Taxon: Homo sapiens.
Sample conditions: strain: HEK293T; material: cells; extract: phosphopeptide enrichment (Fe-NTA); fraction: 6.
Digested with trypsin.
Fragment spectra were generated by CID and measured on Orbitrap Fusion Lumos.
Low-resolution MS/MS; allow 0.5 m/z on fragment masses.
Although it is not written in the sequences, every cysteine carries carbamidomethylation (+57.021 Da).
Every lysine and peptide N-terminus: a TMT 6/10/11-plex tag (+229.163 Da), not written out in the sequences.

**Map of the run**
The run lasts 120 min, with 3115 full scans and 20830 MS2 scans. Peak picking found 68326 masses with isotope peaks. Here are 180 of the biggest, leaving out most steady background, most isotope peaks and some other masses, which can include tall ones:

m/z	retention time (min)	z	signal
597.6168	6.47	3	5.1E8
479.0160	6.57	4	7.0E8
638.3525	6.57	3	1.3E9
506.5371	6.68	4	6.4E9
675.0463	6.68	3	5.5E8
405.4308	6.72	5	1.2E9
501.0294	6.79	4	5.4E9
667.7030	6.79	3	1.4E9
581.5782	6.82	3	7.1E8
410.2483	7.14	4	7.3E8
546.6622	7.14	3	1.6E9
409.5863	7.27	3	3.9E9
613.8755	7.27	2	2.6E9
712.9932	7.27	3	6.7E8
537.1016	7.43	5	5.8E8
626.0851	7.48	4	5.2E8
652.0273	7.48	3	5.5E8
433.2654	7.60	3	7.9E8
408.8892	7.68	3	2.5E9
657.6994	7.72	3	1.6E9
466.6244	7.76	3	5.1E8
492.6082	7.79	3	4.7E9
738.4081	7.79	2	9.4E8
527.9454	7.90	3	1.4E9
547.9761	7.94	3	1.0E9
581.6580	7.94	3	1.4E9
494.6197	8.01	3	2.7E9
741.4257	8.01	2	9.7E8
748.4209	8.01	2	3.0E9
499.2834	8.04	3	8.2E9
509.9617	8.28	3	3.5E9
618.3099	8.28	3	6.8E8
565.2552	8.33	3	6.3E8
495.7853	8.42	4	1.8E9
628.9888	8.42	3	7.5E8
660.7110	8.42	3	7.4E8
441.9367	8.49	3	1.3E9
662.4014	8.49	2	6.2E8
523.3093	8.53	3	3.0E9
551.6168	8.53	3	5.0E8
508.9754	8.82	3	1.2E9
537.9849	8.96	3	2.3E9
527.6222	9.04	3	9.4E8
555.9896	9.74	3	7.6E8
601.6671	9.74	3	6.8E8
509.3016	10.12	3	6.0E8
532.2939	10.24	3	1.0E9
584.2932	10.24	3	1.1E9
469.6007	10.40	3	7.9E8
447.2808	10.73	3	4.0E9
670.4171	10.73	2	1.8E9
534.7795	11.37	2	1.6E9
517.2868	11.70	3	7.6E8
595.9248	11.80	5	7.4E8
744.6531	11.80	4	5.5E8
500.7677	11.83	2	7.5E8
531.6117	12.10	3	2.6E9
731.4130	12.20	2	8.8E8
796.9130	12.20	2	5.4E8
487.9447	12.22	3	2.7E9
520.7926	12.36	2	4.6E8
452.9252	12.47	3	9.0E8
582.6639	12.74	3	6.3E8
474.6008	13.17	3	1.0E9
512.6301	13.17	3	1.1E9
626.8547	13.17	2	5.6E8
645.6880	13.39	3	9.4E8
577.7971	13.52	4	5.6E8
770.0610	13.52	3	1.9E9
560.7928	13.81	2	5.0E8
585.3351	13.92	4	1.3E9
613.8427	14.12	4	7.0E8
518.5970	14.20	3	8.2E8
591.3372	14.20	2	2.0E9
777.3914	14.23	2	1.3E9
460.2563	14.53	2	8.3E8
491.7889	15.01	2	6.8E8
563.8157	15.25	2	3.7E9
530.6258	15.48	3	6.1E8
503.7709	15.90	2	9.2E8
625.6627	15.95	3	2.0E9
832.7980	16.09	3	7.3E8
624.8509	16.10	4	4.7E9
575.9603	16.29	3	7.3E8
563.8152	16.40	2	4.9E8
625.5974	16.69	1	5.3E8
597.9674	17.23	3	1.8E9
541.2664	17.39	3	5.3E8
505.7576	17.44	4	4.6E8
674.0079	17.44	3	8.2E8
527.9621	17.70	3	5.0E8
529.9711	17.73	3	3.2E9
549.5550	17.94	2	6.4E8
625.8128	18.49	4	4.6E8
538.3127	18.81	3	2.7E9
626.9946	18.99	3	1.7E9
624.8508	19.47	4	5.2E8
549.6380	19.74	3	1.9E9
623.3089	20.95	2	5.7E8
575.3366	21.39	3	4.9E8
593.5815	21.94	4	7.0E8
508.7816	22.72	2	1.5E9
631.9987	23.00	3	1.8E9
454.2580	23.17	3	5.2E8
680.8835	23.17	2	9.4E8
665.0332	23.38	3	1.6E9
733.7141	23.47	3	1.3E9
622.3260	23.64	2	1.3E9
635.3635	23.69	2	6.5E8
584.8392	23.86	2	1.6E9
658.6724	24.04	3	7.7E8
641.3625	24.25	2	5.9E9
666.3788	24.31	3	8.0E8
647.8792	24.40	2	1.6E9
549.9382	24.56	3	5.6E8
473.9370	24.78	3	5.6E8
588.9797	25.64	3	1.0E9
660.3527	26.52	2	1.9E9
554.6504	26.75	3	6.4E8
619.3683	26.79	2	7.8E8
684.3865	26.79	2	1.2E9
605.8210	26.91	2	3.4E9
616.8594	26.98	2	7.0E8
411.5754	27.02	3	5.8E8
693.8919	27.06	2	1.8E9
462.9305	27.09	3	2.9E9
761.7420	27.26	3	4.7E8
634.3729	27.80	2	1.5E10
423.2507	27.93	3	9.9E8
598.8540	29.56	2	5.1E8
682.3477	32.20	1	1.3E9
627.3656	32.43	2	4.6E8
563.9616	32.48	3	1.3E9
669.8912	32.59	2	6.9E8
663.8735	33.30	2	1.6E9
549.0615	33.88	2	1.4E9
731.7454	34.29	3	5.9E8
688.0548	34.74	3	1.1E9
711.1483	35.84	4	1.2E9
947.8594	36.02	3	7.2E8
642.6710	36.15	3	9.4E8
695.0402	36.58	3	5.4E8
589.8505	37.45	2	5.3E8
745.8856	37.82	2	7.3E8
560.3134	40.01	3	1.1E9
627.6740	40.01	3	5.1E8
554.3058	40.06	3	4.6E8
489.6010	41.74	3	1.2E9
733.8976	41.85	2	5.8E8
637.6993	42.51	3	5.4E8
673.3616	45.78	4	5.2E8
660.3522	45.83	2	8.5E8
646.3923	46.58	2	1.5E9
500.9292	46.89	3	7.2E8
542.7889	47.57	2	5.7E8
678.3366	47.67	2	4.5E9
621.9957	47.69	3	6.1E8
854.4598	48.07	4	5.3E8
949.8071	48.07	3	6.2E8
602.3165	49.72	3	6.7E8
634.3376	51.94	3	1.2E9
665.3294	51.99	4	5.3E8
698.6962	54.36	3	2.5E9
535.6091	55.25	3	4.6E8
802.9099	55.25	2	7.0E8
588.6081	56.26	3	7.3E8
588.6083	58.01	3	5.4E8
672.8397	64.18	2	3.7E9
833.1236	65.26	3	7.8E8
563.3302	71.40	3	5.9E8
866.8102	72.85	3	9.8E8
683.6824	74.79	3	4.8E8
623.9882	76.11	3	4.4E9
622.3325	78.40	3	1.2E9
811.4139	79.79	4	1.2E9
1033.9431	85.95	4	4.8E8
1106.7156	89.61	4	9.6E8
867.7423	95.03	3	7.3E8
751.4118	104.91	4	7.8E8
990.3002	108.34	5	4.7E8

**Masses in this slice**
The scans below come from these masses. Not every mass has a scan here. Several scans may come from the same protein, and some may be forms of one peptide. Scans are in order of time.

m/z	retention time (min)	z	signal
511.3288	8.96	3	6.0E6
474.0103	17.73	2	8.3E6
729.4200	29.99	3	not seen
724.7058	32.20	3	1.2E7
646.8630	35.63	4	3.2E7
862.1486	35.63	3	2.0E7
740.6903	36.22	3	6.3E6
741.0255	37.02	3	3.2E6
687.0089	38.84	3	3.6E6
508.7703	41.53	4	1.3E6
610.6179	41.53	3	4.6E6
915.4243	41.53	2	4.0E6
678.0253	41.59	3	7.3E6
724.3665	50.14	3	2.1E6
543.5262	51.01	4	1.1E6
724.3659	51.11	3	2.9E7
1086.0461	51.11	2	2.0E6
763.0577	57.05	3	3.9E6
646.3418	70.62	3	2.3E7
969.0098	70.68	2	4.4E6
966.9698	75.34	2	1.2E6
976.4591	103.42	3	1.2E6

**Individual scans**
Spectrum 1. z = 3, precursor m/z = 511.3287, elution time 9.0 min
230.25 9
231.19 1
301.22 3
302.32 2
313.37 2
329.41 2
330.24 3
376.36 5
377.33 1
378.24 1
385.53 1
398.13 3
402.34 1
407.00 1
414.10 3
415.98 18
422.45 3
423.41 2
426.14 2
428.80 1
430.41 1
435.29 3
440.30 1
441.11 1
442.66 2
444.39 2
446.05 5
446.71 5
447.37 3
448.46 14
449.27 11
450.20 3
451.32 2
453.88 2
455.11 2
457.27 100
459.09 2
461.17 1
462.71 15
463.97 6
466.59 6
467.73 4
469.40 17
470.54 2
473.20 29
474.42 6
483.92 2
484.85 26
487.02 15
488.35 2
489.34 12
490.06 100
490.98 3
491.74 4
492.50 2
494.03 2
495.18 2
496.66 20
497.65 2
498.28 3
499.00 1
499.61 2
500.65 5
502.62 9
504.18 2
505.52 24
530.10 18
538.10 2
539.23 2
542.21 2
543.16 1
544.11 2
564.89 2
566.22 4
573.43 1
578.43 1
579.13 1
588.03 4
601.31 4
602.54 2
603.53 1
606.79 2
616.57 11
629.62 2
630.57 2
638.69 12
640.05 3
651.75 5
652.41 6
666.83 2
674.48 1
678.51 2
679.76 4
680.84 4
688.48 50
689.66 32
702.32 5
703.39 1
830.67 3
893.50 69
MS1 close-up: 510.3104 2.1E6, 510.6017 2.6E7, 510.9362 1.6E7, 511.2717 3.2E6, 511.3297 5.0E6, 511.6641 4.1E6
Shortlist: {"ATGAATPKK": "moderate"}
Ions assigned: b3++ at 230.25 | y1 at 376.36 | y1 isotope at 377.33 | y3++ at 415.98 | y4-H2O++ at 457.27 | p-H2O+++ at 505.52 | b4 at 530.10 | b5 at 601.31 | y8++ at 616.57 | b6 at 702.32 | b6 isotope at 703.39 | y3 at 830.67

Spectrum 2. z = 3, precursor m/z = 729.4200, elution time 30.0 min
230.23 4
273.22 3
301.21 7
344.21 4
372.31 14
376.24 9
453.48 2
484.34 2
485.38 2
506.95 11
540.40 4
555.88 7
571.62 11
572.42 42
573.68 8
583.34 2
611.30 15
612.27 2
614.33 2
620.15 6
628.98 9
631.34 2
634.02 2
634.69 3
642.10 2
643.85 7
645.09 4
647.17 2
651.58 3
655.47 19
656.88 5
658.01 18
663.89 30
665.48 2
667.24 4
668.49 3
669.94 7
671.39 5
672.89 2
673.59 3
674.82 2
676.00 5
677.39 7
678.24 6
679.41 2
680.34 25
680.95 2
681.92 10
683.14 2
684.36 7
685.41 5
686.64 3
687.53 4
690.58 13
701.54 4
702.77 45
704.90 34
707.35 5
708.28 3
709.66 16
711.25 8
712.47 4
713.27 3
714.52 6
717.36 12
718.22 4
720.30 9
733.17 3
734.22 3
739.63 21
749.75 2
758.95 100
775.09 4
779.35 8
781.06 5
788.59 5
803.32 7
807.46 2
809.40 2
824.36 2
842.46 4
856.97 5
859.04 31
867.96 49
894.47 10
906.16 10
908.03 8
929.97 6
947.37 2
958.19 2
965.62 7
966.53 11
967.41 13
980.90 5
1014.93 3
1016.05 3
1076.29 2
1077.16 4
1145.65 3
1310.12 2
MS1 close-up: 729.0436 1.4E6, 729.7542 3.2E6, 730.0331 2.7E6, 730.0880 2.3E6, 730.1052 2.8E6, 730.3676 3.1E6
Shortlist: {"AAPAAPAPAEKT(ph)PVK": "very strong"}
Ions assigned: a1 at 273.22 | b1 at 301.21 | a2 at 344.21 | b2 at 372.31 | y1 at 376.24 | y5-H3PO4++ at 506.95 | b4 at 540.40 | y6-H3PO4++ at 571.62 | y3 at 572.42 | b5 at 611.30 | b5 isotope at 612.27 | y4-H3PO4 or y8-H3PO4++ at 655.47 | a6 at 680.34 | y8++ at 704.90 | b11++ at 717.36 | y10-H3PO4++ or y9++ at 739.63 | b12-H3PO4++ at 758.95 | y11-H3PO4++ at 775.09 | b7 at 779.35 | y10++ at 788.59 | b13-H3PO4++ at 807.46 | y13-H3PO4++ or y12++ at 859.04 | y14-H3PO4++ at 894.47 | b14++ at 906.16 | y13++ at 908.03

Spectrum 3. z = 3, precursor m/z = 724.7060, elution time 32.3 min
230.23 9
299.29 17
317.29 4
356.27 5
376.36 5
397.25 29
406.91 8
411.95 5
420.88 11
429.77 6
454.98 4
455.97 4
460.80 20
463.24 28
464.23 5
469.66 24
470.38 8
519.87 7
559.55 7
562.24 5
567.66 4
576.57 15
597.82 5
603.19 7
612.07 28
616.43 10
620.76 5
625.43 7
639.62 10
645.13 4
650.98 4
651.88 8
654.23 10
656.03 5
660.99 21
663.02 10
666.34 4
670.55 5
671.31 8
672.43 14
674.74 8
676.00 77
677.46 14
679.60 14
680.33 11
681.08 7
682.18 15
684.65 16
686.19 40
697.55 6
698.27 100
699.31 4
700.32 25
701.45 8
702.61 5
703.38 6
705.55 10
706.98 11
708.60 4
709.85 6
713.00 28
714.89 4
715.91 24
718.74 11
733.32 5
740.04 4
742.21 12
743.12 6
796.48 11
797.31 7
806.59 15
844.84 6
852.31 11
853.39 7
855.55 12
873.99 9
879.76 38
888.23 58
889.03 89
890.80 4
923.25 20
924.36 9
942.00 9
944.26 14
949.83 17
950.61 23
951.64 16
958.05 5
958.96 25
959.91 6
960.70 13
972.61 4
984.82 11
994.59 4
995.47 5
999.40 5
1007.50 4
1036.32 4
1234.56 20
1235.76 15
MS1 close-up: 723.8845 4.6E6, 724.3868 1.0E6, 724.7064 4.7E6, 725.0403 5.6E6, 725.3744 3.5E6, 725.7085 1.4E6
Shortlist: {"S(ph)PSKPTLAYPESNSR": "moderate", "SPS(ph)KPTLAYPESNSR": "very weak"}
Same sequence; the site is what is uncertain.
Ions assigned (best match): y3 at 376.36 | b1 at 397.25 | b4-H3PO4++ at 420.88 | y4 at 463.24 | y4 isotope at 464.23 | b4++ or b5-H3PO4++ at 469.66 | b6-H3PO4++ at 519.87 | b7-H3PO4++ at 576.57 | b8-H3PO4++ at 612.07 | b7-H2O++ at 616.43 | b7++ at 625.43 | b8-H2O++ at 651.88 | b8++ at 660.99 | y6-H2O at 671.31 | p-H2O+++ at 718.74 | b10-H3PO4++ or b9++ at 742.21 | y12++ at 796.48 | b11-H3PO4++ at 806.59 | y7 at 852.31 | y7 isotope at 853.39 | b11++ at 855.55 | y14-H2O++ at 879.76 | y14++ at 888.23 | y8 at 923.25 | y8 isotope at 924.36 | b14-H3PO4++ at 950.61 | y11 at 1234.56 | y11 isotope at 1235.76

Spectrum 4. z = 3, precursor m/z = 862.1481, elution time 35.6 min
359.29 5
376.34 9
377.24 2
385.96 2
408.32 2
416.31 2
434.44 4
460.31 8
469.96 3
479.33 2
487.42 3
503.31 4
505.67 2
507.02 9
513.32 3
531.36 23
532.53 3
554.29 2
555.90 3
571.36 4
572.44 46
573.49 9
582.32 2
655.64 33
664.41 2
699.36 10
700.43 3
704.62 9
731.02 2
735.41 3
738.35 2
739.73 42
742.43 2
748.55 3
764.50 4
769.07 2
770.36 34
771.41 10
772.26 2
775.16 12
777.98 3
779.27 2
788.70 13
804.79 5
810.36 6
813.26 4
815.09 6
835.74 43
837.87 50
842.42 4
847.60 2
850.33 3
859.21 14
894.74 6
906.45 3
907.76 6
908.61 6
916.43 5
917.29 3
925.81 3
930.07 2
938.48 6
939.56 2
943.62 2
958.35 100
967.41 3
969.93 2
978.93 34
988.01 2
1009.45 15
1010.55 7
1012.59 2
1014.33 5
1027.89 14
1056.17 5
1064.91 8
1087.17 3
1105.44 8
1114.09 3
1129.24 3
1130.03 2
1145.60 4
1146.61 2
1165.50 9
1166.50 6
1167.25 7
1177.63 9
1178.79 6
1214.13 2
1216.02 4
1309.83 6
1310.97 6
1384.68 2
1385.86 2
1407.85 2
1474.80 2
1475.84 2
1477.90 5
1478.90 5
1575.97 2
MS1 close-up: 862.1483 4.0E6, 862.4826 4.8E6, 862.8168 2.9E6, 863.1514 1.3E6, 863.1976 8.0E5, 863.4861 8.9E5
Compared with scan 2, the neutral mass is about 398.18 Da heavier. The peaks in common include scan 2's y1, y3, y8++ and y10++. Moved by the same mass: scan 2's b1 to 699.36 (b5 here), b2 to 770.36 (b6 here), b4 to 938.48 (b8 here), b5 to 1009.45 (b9 here), b7 to 1177.63 (b11 here).
Shortlist: {"ETAPAAPAAPAPAEKT(ph)PVK": "very strong"}
Ions assigned: y1 at 376.34 | y1 isotope at 377.24 | b2 at 460.31 | a3 at 503.31 | y5-H3PO4++ at 507.02 | b3-H2O at 513.32 | b3 at 531.36 | b3 isotope at 532.53 | y5++ at 555.90 | y6-H3PO4++ at 571.36 | y3 at 572.44 | y3 isotope at 573.49 | b5 at 699.36 | b5 isotope at 700.43 | y8++ at 704.62 | y4-H2O at 735.41 | y9++ or y10-H3PO4++ at 739.73 | b6 at 770.36 | b6 isotope at 771.41 | y11-H3PO4++ at 775.16 | y10++ at 788.70 | y13-H3PO4++ at 859.21 | y14-H3PO4++ at 894.74 | b8 at 938.48 | b8 isotope at 939.56 | b16-H3PO4++ at 958.35 | y15++ at 978.93 | b9 at 1009.45 | b9 isotope at 1010.55 | y17-H3PO4++ at 1014.33 | y16++ at 1027.89 | b18-H3PO4++ at 1056.17 | b11 at 1177.63 | b11 isotope at 1178.79 | y8-H3PO4 at 1309.83 | y8 at 1407.85 | b14 at 1474.80 | b14 isotope at 1475.84 | y10-H3PO4 at 1477.90 | y10 at 1575.97

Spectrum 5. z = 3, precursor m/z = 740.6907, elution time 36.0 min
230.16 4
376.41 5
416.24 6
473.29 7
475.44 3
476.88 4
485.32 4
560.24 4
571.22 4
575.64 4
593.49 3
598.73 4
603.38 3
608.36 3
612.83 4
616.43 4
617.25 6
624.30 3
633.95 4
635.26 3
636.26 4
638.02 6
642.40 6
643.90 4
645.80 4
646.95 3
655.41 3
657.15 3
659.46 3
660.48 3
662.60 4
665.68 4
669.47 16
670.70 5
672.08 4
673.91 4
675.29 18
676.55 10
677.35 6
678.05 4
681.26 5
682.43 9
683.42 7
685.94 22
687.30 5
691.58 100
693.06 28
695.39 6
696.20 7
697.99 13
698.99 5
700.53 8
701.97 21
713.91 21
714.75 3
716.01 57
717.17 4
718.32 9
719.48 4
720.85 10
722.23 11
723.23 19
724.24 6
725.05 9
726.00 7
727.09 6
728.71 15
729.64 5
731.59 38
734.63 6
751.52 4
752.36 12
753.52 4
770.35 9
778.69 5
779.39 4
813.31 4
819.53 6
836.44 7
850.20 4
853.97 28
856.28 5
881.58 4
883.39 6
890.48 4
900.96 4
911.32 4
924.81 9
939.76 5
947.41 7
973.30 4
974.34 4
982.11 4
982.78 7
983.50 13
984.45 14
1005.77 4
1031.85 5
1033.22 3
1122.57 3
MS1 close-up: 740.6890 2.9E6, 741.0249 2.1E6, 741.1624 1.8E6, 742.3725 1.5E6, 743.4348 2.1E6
Shortlist: {"ADSGYLFSGSRPPSQVS(ph)R": "moderate", "ADSGYLFSGSRPPS(ph)QVSR": "very weak", "ADSGYLFSGS(ph)RPPSQVSR": "very weak", "ADSGYLFS(ph)GSRPPSQVSR": "very weak"}
Same sequence; the site is what is uncertain.
Ions assigned (best match): b2 at 416.24 | b4 at 560.24 | y6-H3PO4 at 655.41 | b11++ at 685.94 | y12++ at 693.06 | y13-H3PO4++ at 700.53 | b5 at 723.23 | b5 isotope at 724.24 | y7-H3PO4 at 752.36 | b6 at 836.44 | y16-H3PO4++ at 853.97 | b7 at 983.50

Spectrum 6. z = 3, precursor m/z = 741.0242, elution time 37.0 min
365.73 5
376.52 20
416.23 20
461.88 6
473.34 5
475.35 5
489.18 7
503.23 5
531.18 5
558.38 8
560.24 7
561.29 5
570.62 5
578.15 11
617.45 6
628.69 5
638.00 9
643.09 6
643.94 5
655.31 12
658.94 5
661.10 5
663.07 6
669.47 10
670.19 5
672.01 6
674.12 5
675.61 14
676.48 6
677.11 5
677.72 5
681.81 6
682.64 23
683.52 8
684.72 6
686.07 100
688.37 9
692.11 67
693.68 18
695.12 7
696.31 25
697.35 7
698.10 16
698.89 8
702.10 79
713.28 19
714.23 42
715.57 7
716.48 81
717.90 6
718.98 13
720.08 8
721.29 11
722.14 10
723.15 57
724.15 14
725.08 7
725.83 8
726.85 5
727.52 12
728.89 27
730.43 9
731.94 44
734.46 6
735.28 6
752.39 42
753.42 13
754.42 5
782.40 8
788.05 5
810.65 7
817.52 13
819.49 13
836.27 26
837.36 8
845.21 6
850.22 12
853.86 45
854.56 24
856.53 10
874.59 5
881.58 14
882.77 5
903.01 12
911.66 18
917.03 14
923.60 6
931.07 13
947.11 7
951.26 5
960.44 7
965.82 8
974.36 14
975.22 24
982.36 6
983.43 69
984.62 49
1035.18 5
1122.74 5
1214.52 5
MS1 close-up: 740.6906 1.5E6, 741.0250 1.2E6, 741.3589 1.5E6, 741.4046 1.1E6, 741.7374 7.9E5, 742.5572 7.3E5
Shortlist: {"ADSGYLFSGSRPPS(ph)QVSR selected as M+1": "strong"}
Ions assigned: b2 at 416.23 | y4 at 489.18 | b3 at 503.23 | b4 at 560.24 | y6-H3PO4 at 655.31 | b11++ at 686.07 | b5 at 723.15 | b5 isotope at 724.15 | y7-H3PO4 at 752.39 | b14-H3PO4++ at 817.52 | b6 at 836.27 | b6 isotope at 837.36 | y7 at 850.22 | y16-H3PO4++ at 853.86 | b15-H3PO4++ at 881.58 | y16++ at 903.01 | y17++ at 960.44 | b17-H3PO4++ at 974.36 | b7 at 983.43 | b7 isotope at 984.62 | b10 at 1214.52

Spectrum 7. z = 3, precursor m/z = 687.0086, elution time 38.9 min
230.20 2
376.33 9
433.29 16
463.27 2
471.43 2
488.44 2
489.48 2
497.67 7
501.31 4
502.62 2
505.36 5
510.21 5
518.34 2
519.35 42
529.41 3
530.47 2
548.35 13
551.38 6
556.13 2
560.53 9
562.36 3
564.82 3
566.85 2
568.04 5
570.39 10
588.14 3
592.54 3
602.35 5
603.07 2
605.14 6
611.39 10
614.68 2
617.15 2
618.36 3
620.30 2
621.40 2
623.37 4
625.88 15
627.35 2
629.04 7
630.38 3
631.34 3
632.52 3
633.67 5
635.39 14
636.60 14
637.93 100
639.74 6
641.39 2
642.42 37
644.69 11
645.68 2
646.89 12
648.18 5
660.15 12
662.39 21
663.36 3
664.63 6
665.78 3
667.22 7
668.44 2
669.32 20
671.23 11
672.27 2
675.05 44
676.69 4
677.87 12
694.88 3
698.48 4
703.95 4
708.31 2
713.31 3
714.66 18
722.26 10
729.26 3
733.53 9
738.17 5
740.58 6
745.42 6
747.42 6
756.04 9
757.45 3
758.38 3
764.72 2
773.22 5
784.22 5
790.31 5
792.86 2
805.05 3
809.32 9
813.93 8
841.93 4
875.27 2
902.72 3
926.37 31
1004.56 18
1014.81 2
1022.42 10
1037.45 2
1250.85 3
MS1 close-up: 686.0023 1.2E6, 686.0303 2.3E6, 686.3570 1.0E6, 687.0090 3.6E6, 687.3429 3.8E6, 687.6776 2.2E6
Shortlist: {"QLVTS(ph)PSPMSSSDGK": "moderate", "QLVTSPS(ph)PMSSSDGK": "very weak"}
Same sequence; the site is what is uncertain.
Ions assigned (best match): y1 at 376.33 | y2 at 433.29 | y8++ at 519.35 | y3 at 548.35 | b8++ at 560.53 | b3 at 570.39 | y10++ at 611.39 | y4-NH3 at 618.36 | b10-H3PO4++ at 620.30 | b9++ at 625.88 | y4 at 635.39 | b10++ at 669.32 | y11++ at 694.88 | y5 at 722.26 | y12++ at 745.42 | y6 at 809.32 | b13++ at 813.93 | b7-H2O at 1004.56 | b7 at 1022.42 | y8 at 1037.45

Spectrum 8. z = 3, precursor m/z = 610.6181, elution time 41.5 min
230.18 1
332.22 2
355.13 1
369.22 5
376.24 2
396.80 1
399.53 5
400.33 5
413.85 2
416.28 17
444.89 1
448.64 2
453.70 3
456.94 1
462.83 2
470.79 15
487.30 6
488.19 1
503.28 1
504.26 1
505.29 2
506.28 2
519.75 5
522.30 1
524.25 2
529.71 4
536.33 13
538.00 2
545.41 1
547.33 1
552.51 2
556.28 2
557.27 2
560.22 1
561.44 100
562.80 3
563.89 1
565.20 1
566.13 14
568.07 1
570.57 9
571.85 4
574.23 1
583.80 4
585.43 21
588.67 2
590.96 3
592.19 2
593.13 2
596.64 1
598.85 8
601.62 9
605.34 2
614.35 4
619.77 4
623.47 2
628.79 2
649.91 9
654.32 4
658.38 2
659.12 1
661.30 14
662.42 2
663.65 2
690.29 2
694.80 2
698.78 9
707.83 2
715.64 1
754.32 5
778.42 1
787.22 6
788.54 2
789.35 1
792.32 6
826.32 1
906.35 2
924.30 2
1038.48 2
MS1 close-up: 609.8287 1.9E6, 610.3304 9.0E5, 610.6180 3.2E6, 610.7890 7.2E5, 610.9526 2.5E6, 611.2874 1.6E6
Shortlist: {"GLPS(ph)PYNMSSAPGSR": "very strong"}
Ions assigned: b2 at 400.33 | y4 at 416.28 | y9++ at 453.70 | b7-H3PO4++ at 470.79 | y5 at 487.30 | y5 isotope at 488.19 | b7++ at 519.75 | b8-H3PO4++ at 536.33 | y11++ at 583.80 | b8++ at 585.43 | b9-H2O++ at 619.77 | b9++ at 628.79 | y7 at 661.30 | y7 isotope at 662.42 | b11-H2O++ at 698.78 | y8 at 792.32 | y9 at 906.35

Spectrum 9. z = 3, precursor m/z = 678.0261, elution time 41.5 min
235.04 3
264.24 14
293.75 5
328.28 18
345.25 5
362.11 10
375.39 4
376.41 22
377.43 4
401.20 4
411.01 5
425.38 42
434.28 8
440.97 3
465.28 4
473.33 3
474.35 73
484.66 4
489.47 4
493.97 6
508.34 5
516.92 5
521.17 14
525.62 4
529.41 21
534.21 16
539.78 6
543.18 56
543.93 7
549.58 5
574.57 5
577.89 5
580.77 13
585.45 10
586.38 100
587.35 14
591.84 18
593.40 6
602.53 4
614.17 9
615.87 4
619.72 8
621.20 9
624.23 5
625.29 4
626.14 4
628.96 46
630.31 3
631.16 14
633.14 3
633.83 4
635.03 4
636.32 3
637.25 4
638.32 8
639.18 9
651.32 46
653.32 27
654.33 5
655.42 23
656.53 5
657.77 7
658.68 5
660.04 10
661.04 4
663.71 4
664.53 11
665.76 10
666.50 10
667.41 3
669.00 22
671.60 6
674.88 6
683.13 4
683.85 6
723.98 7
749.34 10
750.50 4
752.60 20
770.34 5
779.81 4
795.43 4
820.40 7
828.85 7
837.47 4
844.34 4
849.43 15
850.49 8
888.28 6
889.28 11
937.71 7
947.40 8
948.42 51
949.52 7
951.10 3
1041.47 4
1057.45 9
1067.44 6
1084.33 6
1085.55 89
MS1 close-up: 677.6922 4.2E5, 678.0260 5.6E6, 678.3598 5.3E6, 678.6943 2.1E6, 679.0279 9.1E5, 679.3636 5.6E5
Shortlist: {"DYLQAQHPPS(ph)PIK": "very strong"}
Ions assigned: y4-H3PO4++ at 328.28 | b1 at 345.25 | y1 at 376.41 | y1 isotope at 377.43 | y6-H3PO4++ at 425.38 | y6++ at 474.35 | y2 at 489.47 | b2 at 508.34 | b7++ or y7++ at 543.18 | y3 at 586.38 | y3 isotope at 587.35 | b8++ at 591.84 | b3 at 621.20 | y4-H3PO4 at 655.42 | y4-H3PO4 isotope at 656.53 | b10-H3PO4++ at 674.88 | b4 at 749.34 | b4 isotope at 750.50 | y5-H3PO4 at 752.60 | b12-H3PO4++ at 779.81 | b5 at 820.40 | y6-H3PO4 at 849.43 | y6 at 947.40 | b6 at 948.42 | b6 isotope at 949.52 | b7 at 1085.55

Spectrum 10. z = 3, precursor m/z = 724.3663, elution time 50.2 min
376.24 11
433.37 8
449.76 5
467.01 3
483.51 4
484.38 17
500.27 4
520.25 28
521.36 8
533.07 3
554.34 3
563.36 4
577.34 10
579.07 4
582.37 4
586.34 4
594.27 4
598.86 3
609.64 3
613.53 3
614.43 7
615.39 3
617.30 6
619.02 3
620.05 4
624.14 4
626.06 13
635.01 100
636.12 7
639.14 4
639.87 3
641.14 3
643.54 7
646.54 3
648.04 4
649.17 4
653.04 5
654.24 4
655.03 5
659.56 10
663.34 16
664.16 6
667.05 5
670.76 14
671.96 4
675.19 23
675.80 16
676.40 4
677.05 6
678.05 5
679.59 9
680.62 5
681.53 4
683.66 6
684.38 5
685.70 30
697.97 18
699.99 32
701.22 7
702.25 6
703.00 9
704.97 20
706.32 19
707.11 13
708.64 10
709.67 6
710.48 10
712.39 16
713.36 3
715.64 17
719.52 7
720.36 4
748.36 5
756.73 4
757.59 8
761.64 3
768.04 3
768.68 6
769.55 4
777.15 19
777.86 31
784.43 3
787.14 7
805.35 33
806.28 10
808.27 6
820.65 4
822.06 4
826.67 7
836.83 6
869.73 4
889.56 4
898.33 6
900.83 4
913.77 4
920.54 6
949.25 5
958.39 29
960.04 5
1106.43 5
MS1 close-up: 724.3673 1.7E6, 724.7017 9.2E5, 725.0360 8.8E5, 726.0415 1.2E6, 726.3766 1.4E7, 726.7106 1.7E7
Shortlist: {"NRPTSIS(ph)WDGLDSGK": "moderate", "NRPTS(ph)ISWDGLDSGK": "very weak"}
Same sequence; the site is what is uncertain.
Ions assigned (best match): y1 at 376.24 | y2 at 433.37 | b7-H3PO4++ at 484.38 | b2 at 500.27 | y3 at 520.25 | y3 isotope at 521.36 | b8-H3PO4++ at 577.34 | b8++ at 626.06 | b9-H3PO4++ or y4 at 635.01 | b10-H3PO4++ at 663.34 | b10++ at 712.39 | y5 at 748.36 | b12-H3PO4++ at 777.86 | y6 at 805.35 | y6 isotope at 806.28 | y7 at 920.54 | y8 at 1106.43

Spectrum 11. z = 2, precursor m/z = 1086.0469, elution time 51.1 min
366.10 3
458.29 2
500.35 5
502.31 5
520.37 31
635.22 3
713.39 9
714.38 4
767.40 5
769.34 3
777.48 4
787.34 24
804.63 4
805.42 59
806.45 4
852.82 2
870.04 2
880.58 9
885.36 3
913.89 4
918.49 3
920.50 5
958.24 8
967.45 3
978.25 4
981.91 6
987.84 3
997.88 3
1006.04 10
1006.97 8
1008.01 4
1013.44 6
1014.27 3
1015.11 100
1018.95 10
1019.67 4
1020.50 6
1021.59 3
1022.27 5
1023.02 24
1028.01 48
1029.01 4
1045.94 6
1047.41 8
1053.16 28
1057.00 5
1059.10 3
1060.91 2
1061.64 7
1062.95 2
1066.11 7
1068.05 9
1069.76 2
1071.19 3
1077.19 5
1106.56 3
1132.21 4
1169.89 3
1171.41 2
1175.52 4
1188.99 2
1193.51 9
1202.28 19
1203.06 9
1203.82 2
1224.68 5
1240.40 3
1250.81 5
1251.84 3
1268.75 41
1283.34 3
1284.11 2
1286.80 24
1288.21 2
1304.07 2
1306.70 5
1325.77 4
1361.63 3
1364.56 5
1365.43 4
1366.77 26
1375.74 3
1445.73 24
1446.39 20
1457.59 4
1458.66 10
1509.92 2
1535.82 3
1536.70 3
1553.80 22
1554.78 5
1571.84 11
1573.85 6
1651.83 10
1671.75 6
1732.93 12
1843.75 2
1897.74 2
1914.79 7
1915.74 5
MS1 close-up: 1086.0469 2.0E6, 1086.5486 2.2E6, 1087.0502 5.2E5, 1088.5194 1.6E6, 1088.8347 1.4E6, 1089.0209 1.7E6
Shortlist: {"NRPTS(ph)ISWDGLDSGK": "strong", "NRPT(ph)SISWDGLDSGK": "very weak"}
Same sequence; the site is what is uncertain.
Ions assigned (best match): b2 at 500.35 | y3-H2O at 502.31 | y3 at 520.37 | b5-H3PO4 at 767.40 | b12-H3PO4++ at 777.48 | y6-H2O or y13-H3PO4++ at 787.34 | y6 at 805.42 | y6 isotope at 806.45 | b6-H3PO4 at 880.58 | y7 at 920.50 | b7-H3PO4 at 967.45 | b7-H2O at 1047.41 | p-H2O++ at 1077.19 | y8 at 1106.56 | y9 at 1193.51 | b9-H3PO4 at 1268.75 | y10 at 1306.70 | b10-H3PO4 at 1325.77 | b9 at 1366.77 | y11-H3PO4 at 1375.74 | b12-H3PO4 at 1553.80 | b12-H3PO4 isotope at 1554.78 | y13-H3PO4 at 1573.85 | b12 at 1651.83 | y13 at 1671.75

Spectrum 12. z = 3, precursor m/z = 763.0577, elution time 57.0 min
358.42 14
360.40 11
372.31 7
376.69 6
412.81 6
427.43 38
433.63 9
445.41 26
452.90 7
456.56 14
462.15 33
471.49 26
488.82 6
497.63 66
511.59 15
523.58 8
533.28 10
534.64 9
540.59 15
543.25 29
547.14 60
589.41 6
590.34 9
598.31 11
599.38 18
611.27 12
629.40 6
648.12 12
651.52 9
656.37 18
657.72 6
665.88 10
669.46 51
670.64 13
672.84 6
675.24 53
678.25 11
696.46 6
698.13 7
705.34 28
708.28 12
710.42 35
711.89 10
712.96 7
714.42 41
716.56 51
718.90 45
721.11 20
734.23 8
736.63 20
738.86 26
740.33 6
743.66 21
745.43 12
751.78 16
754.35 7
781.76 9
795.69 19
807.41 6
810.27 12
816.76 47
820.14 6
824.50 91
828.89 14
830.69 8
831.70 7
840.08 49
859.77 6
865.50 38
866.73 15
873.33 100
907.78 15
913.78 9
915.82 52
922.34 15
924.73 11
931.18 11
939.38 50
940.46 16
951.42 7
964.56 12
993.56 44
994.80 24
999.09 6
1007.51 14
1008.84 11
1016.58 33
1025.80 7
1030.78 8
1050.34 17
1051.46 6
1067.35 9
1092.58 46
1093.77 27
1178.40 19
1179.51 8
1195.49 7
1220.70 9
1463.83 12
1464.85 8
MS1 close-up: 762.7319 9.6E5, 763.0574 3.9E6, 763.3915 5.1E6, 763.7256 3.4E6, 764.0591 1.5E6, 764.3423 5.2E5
Shortlist: {"QLPTPVGAVQQDPALSS(ph)NR": "weak", "QLPTPVGAVQQDPALS(ph)SNR": "weak"}
Same sequence; the site is what is uncertain.
Ions assigned (best match): y7++ at 412.81 | b2 at 471.49 | y9++ at 534.64 | y4 at 543.25 | b9++ at 547.14 | y10-H2O++ at 589.41 | y10++ at 598.31 | b10++ at 611.27 | y6-H3PO4 at 629.40 | y11++ at 648.12 | y5 at 656.37 | b11-H2O++ at 665.88 | b4 at 669.46 | b4 isotope at 670.64 | b11++ at 675.24 | y13++ at 711.89 | y15++ at 810.27 | b14++ at 816.76 | y7 at 824.50 | b6 at 865.50 | b15++ at 873.33 | y8-NH3 or b7 at 922.34 | y8 at 939.38 | y8 isotope at 940.46 | b8 at 993.56 | y9 at 1067.35 | b9 at 1092.58 | b9 isotope at 1093.77 | y10 at 1195.49 | b10 at 1220.70 | b12 at 1463.83 | b12 isotope at 1464.85

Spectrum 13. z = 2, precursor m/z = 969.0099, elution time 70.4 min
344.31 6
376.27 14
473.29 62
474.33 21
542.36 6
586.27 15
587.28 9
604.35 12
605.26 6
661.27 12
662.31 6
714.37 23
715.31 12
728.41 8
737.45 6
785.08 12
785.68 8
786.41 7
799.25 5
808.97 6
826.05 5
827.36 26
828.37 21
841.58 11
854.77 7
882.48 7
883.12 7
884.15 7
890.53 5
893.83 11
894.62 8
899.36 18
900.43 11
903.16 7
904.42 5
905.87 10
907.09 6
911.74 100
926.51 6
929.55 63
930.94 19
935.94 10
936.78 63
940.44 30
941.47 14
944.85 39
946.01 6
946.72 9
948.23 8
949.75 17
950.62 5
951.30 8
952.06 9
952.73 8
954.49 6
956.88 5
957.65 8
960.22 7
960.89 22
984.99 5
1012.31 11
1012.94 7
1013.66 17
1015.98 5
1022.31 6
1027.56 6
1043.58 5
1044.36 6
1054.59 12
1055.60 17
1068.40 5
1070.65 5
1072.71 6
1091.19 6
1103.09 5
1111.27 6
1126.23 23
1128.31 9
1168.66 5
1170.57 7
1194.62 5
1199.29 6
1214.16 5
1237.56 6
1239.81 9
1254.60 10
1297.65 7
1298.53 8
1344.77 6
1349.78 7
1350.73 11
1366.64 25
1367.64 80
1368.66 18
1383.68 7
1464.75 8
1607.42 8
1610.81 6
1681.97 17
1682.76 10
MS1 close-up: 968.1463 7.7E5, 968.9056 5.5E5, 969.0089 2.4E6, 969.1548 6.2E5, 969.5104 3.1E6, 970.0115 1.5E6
Shortlist: {"NLEQILNGGES(ph)PK": "very strong"}
Ions assigned: b1 at 344.31 | y1 at 376.27 | y2 at 473.29 | y2 isotope at 474.33 | y3-H3PO4 at 542.36 | b3 at 586.27 | b4 at 714.37 | b4 isotope at 715.31 | y5-H3PO4 at 728.41 | b5 at 827.36 | y7-H3PO4 at 899.36 | y7-H3PO4 isotope at 900.43 | b6 at 940.44 | b6 isotope at 941.47 | b7 at 1054.59 | b9 at 1168.66 | b10 at 1297.65 | b11-H3PO4 at 1366.64 | b11 at 1464.75

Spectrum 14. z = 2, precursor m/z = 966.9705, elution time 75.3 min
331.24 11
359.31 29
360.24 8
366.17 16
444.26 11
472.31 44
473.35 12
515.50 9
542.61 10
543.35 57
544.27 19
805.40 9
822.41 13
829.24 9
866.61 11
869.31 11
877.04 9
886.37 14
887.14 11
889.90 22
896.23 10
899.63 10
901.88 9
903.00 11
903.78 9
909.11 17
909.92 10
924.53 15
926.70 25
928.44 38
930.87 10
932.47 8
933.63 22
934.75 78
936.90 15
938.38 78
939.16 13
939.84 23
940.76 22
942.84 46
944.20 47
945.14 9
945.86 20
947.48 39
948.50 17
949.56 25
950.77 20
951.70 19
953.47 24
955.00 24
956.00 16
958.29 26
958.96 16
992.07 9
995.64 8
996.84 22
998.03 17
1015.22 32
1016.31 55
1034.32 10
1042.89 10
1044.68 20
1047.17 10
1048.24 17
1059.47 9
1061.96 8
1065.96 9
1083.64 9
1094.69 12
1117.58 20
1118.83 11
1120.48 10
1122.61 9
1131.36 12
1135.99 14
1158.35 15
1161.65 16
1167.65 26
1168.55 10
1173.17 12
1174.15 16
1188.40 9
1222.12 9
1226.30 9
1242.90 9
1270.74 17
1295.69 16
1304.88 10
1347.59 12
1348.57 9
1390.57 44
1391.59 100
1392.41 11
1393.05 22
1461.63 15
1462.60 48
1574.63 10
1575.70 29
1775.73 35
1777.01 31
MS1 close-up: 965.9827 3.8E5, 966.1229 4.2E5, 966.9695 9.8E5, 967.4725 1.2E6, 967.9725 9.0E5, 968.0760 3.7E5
Shortlist: {"ELAPYDENWFYTR": "moderate"}
Ions assigned: a1 at 331.24 | b1 at 359.31 | b1 isotope at 360.24 | a2 at 444.26 | b2 at 472.31 | b2 isotope at 473.35 | b3 at 543.35 | b3 isotope at 544.27 | y6 at 886.37 | b8 at 1161.65 | b9 at 1347.59 | b9 isotope at 1348.57 | y10 at 1390.57 | y11 at 1461.63 | y12 at 1574.63

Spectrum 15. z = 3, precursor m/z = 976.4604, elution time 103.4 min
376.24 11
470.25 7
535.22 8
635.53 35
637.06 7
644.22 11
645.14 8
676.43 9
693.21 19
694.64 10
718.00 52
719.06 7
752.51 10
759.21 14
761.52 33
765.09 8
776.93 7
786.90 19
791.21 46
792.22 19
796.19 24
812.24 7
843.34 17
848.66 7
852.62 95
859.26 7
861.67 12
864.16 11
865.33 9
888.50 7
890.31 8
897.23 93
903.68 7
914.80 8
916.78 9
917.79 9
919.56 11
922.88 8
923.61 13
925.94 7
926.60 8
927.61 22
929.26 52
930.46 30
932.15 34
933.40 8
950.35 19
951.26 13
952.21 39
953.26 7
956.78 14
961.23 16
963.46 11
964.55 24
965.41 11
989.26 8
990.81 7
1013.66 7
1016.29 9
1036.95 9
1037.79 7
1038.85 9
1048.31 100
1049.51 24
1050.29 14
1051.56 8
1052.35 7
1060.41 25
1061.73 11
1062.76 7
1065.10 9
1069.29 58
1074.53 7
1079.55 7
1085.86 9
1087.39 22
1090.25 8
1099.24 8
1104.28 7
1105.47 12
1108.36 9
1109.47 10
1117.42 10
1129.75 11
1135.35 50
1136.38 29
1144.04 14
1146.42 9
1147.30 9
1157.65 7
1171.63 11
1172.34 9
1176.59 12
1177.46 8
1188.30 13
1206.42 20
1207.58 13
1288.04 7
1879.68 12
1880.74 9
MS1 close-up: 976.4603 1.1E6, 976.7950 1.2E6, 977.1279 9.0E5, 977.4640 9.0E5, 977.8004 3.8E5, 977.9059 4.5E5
Shortlist: {"DGDELGISASLFSSLASPCPGS(ph)PTPR": "strong", "DGDELGISASLFSSLASPCPGSPT(ph)PR": "very weak"}
Same sequence; the site is what is uncertain.
Ions assigned (best match): y4 at 470.25 | y5 at 637.06 | y7-H3PO4 at 693.21 | b12++ at 718.00 | b13-H2O++ at 752.51 | b5 at 759.21 | b13++ at 761.52 | y7 at 791.21 | y7 isotope at 792.22 | b15-H2O++ at 852.62 | b15++ at 861.67 | b16++ at 897.23 | b7 at 929.26 | y9-H3PO4 at 950.35 | y8 at 951.26 | y18++ at 956.78 | y19-H2O++ at 990.81 | b8 at 1016.29 | y9 at 1048.31 | b19++ at 1069.29 | b9 at 1087.39 | y11-H3PO4 at 1108.36 | b20++ or y10-H2O at 1117.42 | y10 at 1135.35 | y10 isotope at 1136.38 | b21++ or a10 at 1146.42 | y11 at 1206.42 | y11 isotope at 1207.58

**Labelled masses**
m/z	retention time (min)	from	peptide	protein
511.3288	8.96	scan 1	ATGAATPKK (uncertain)	H1-4, if the peptide is right
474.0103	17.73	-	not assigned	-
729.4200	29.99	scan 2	AAPAAPAPAEKT(ph)PVK	H1-4
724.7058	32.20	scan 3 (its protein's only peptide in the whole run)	S(ph)PSKPTLAYPESNSR (site uncertain)	CEP57 (rests on one peptide)
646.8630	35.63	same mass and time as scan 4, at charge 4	ETAPAAPAAPAPAEKT(ph)PVK	H1-4
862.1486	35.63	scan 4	ETAPAAPAAPAPAEKT(ph)PVK	H1-4
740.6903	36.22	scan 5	ADSGYLFSGSRPPSQVS(ph)R (site uncertain)	TMEM201
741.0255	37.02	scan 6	ADSGYLFSGSRPPS(ph)QVSR selected as M+1	TMEM201
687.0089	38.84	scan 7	QLVTS(ph)PSPMSSSDGK (site uncertain)	RFX7
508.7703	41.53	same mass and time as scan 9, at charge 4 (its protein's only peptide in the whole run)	DYLQAQHPPS(ph)PIK	CCDC88C (rests on one peptide)
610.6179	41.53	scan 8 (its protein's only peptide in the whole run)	GLPS(ph)PYNMSSAPGSR	DSP (rests on one peptide)
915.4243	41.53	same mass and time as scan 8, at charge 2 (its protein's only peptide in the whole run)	GLPS(ph)PYNMSSAPGSR	DSP (rests on one peptide)
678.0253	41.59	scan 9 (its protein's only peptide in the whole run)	DYLQAQHPPS(ph)PIK	CCDC88C (rests on one peptide)
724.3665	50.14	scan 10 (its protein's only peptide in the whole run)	NRPTSIS(ph)WDGLDSGK (site uncertain)	PEBP1 (rests on one peptide)
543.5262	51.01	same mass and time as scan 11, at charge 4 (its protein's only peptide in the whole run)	NRPTS(ph)ISWDGLDSGK (site uncertain)	PEBP1 (rests on one peptide)
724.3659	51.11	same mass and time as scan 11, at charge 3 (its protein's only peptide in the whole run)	NRPTS(ph)ISWDGLDSGK (site uncertain)	PEBP1 (rests on one peptide)
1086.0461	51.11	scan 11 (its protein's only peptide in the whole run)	NRPTS(ph)ISWDGLDSGK (site uncertain)	PEBP1 (rests on one peptide)
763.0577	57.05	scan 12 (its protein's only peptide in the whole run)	QLPTPVGAVQQDPALSS(ph)NR (site uncertain)	CSNK1G3 (rests on one peptide)
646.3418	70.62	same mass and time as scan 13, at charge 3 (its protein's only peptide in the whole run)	NLEQILNGGES(ph)PK	STRN3 (rests on one peptide)
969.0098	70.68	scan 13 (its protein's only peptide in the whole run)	NLEQILNGGES(ph)PK	STRN3 (rests on one peptide)
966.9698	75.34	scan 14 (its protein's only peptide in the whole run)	ELAPYDENWFYTR (uncertain)	RPS19, if the peptide is right (rests on one peptide)
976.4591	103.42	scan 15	DGDELGISASLFSSLASPCPGS(ph)PTPR (site uncertain)	HASPIN

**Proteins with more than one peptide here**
- Scans 2 and 4: 2 peptides of Histone H1.4 (H1-4, P10412). These scans cover residues 3-21 of its 219 residues. Scan 1 may belong here too.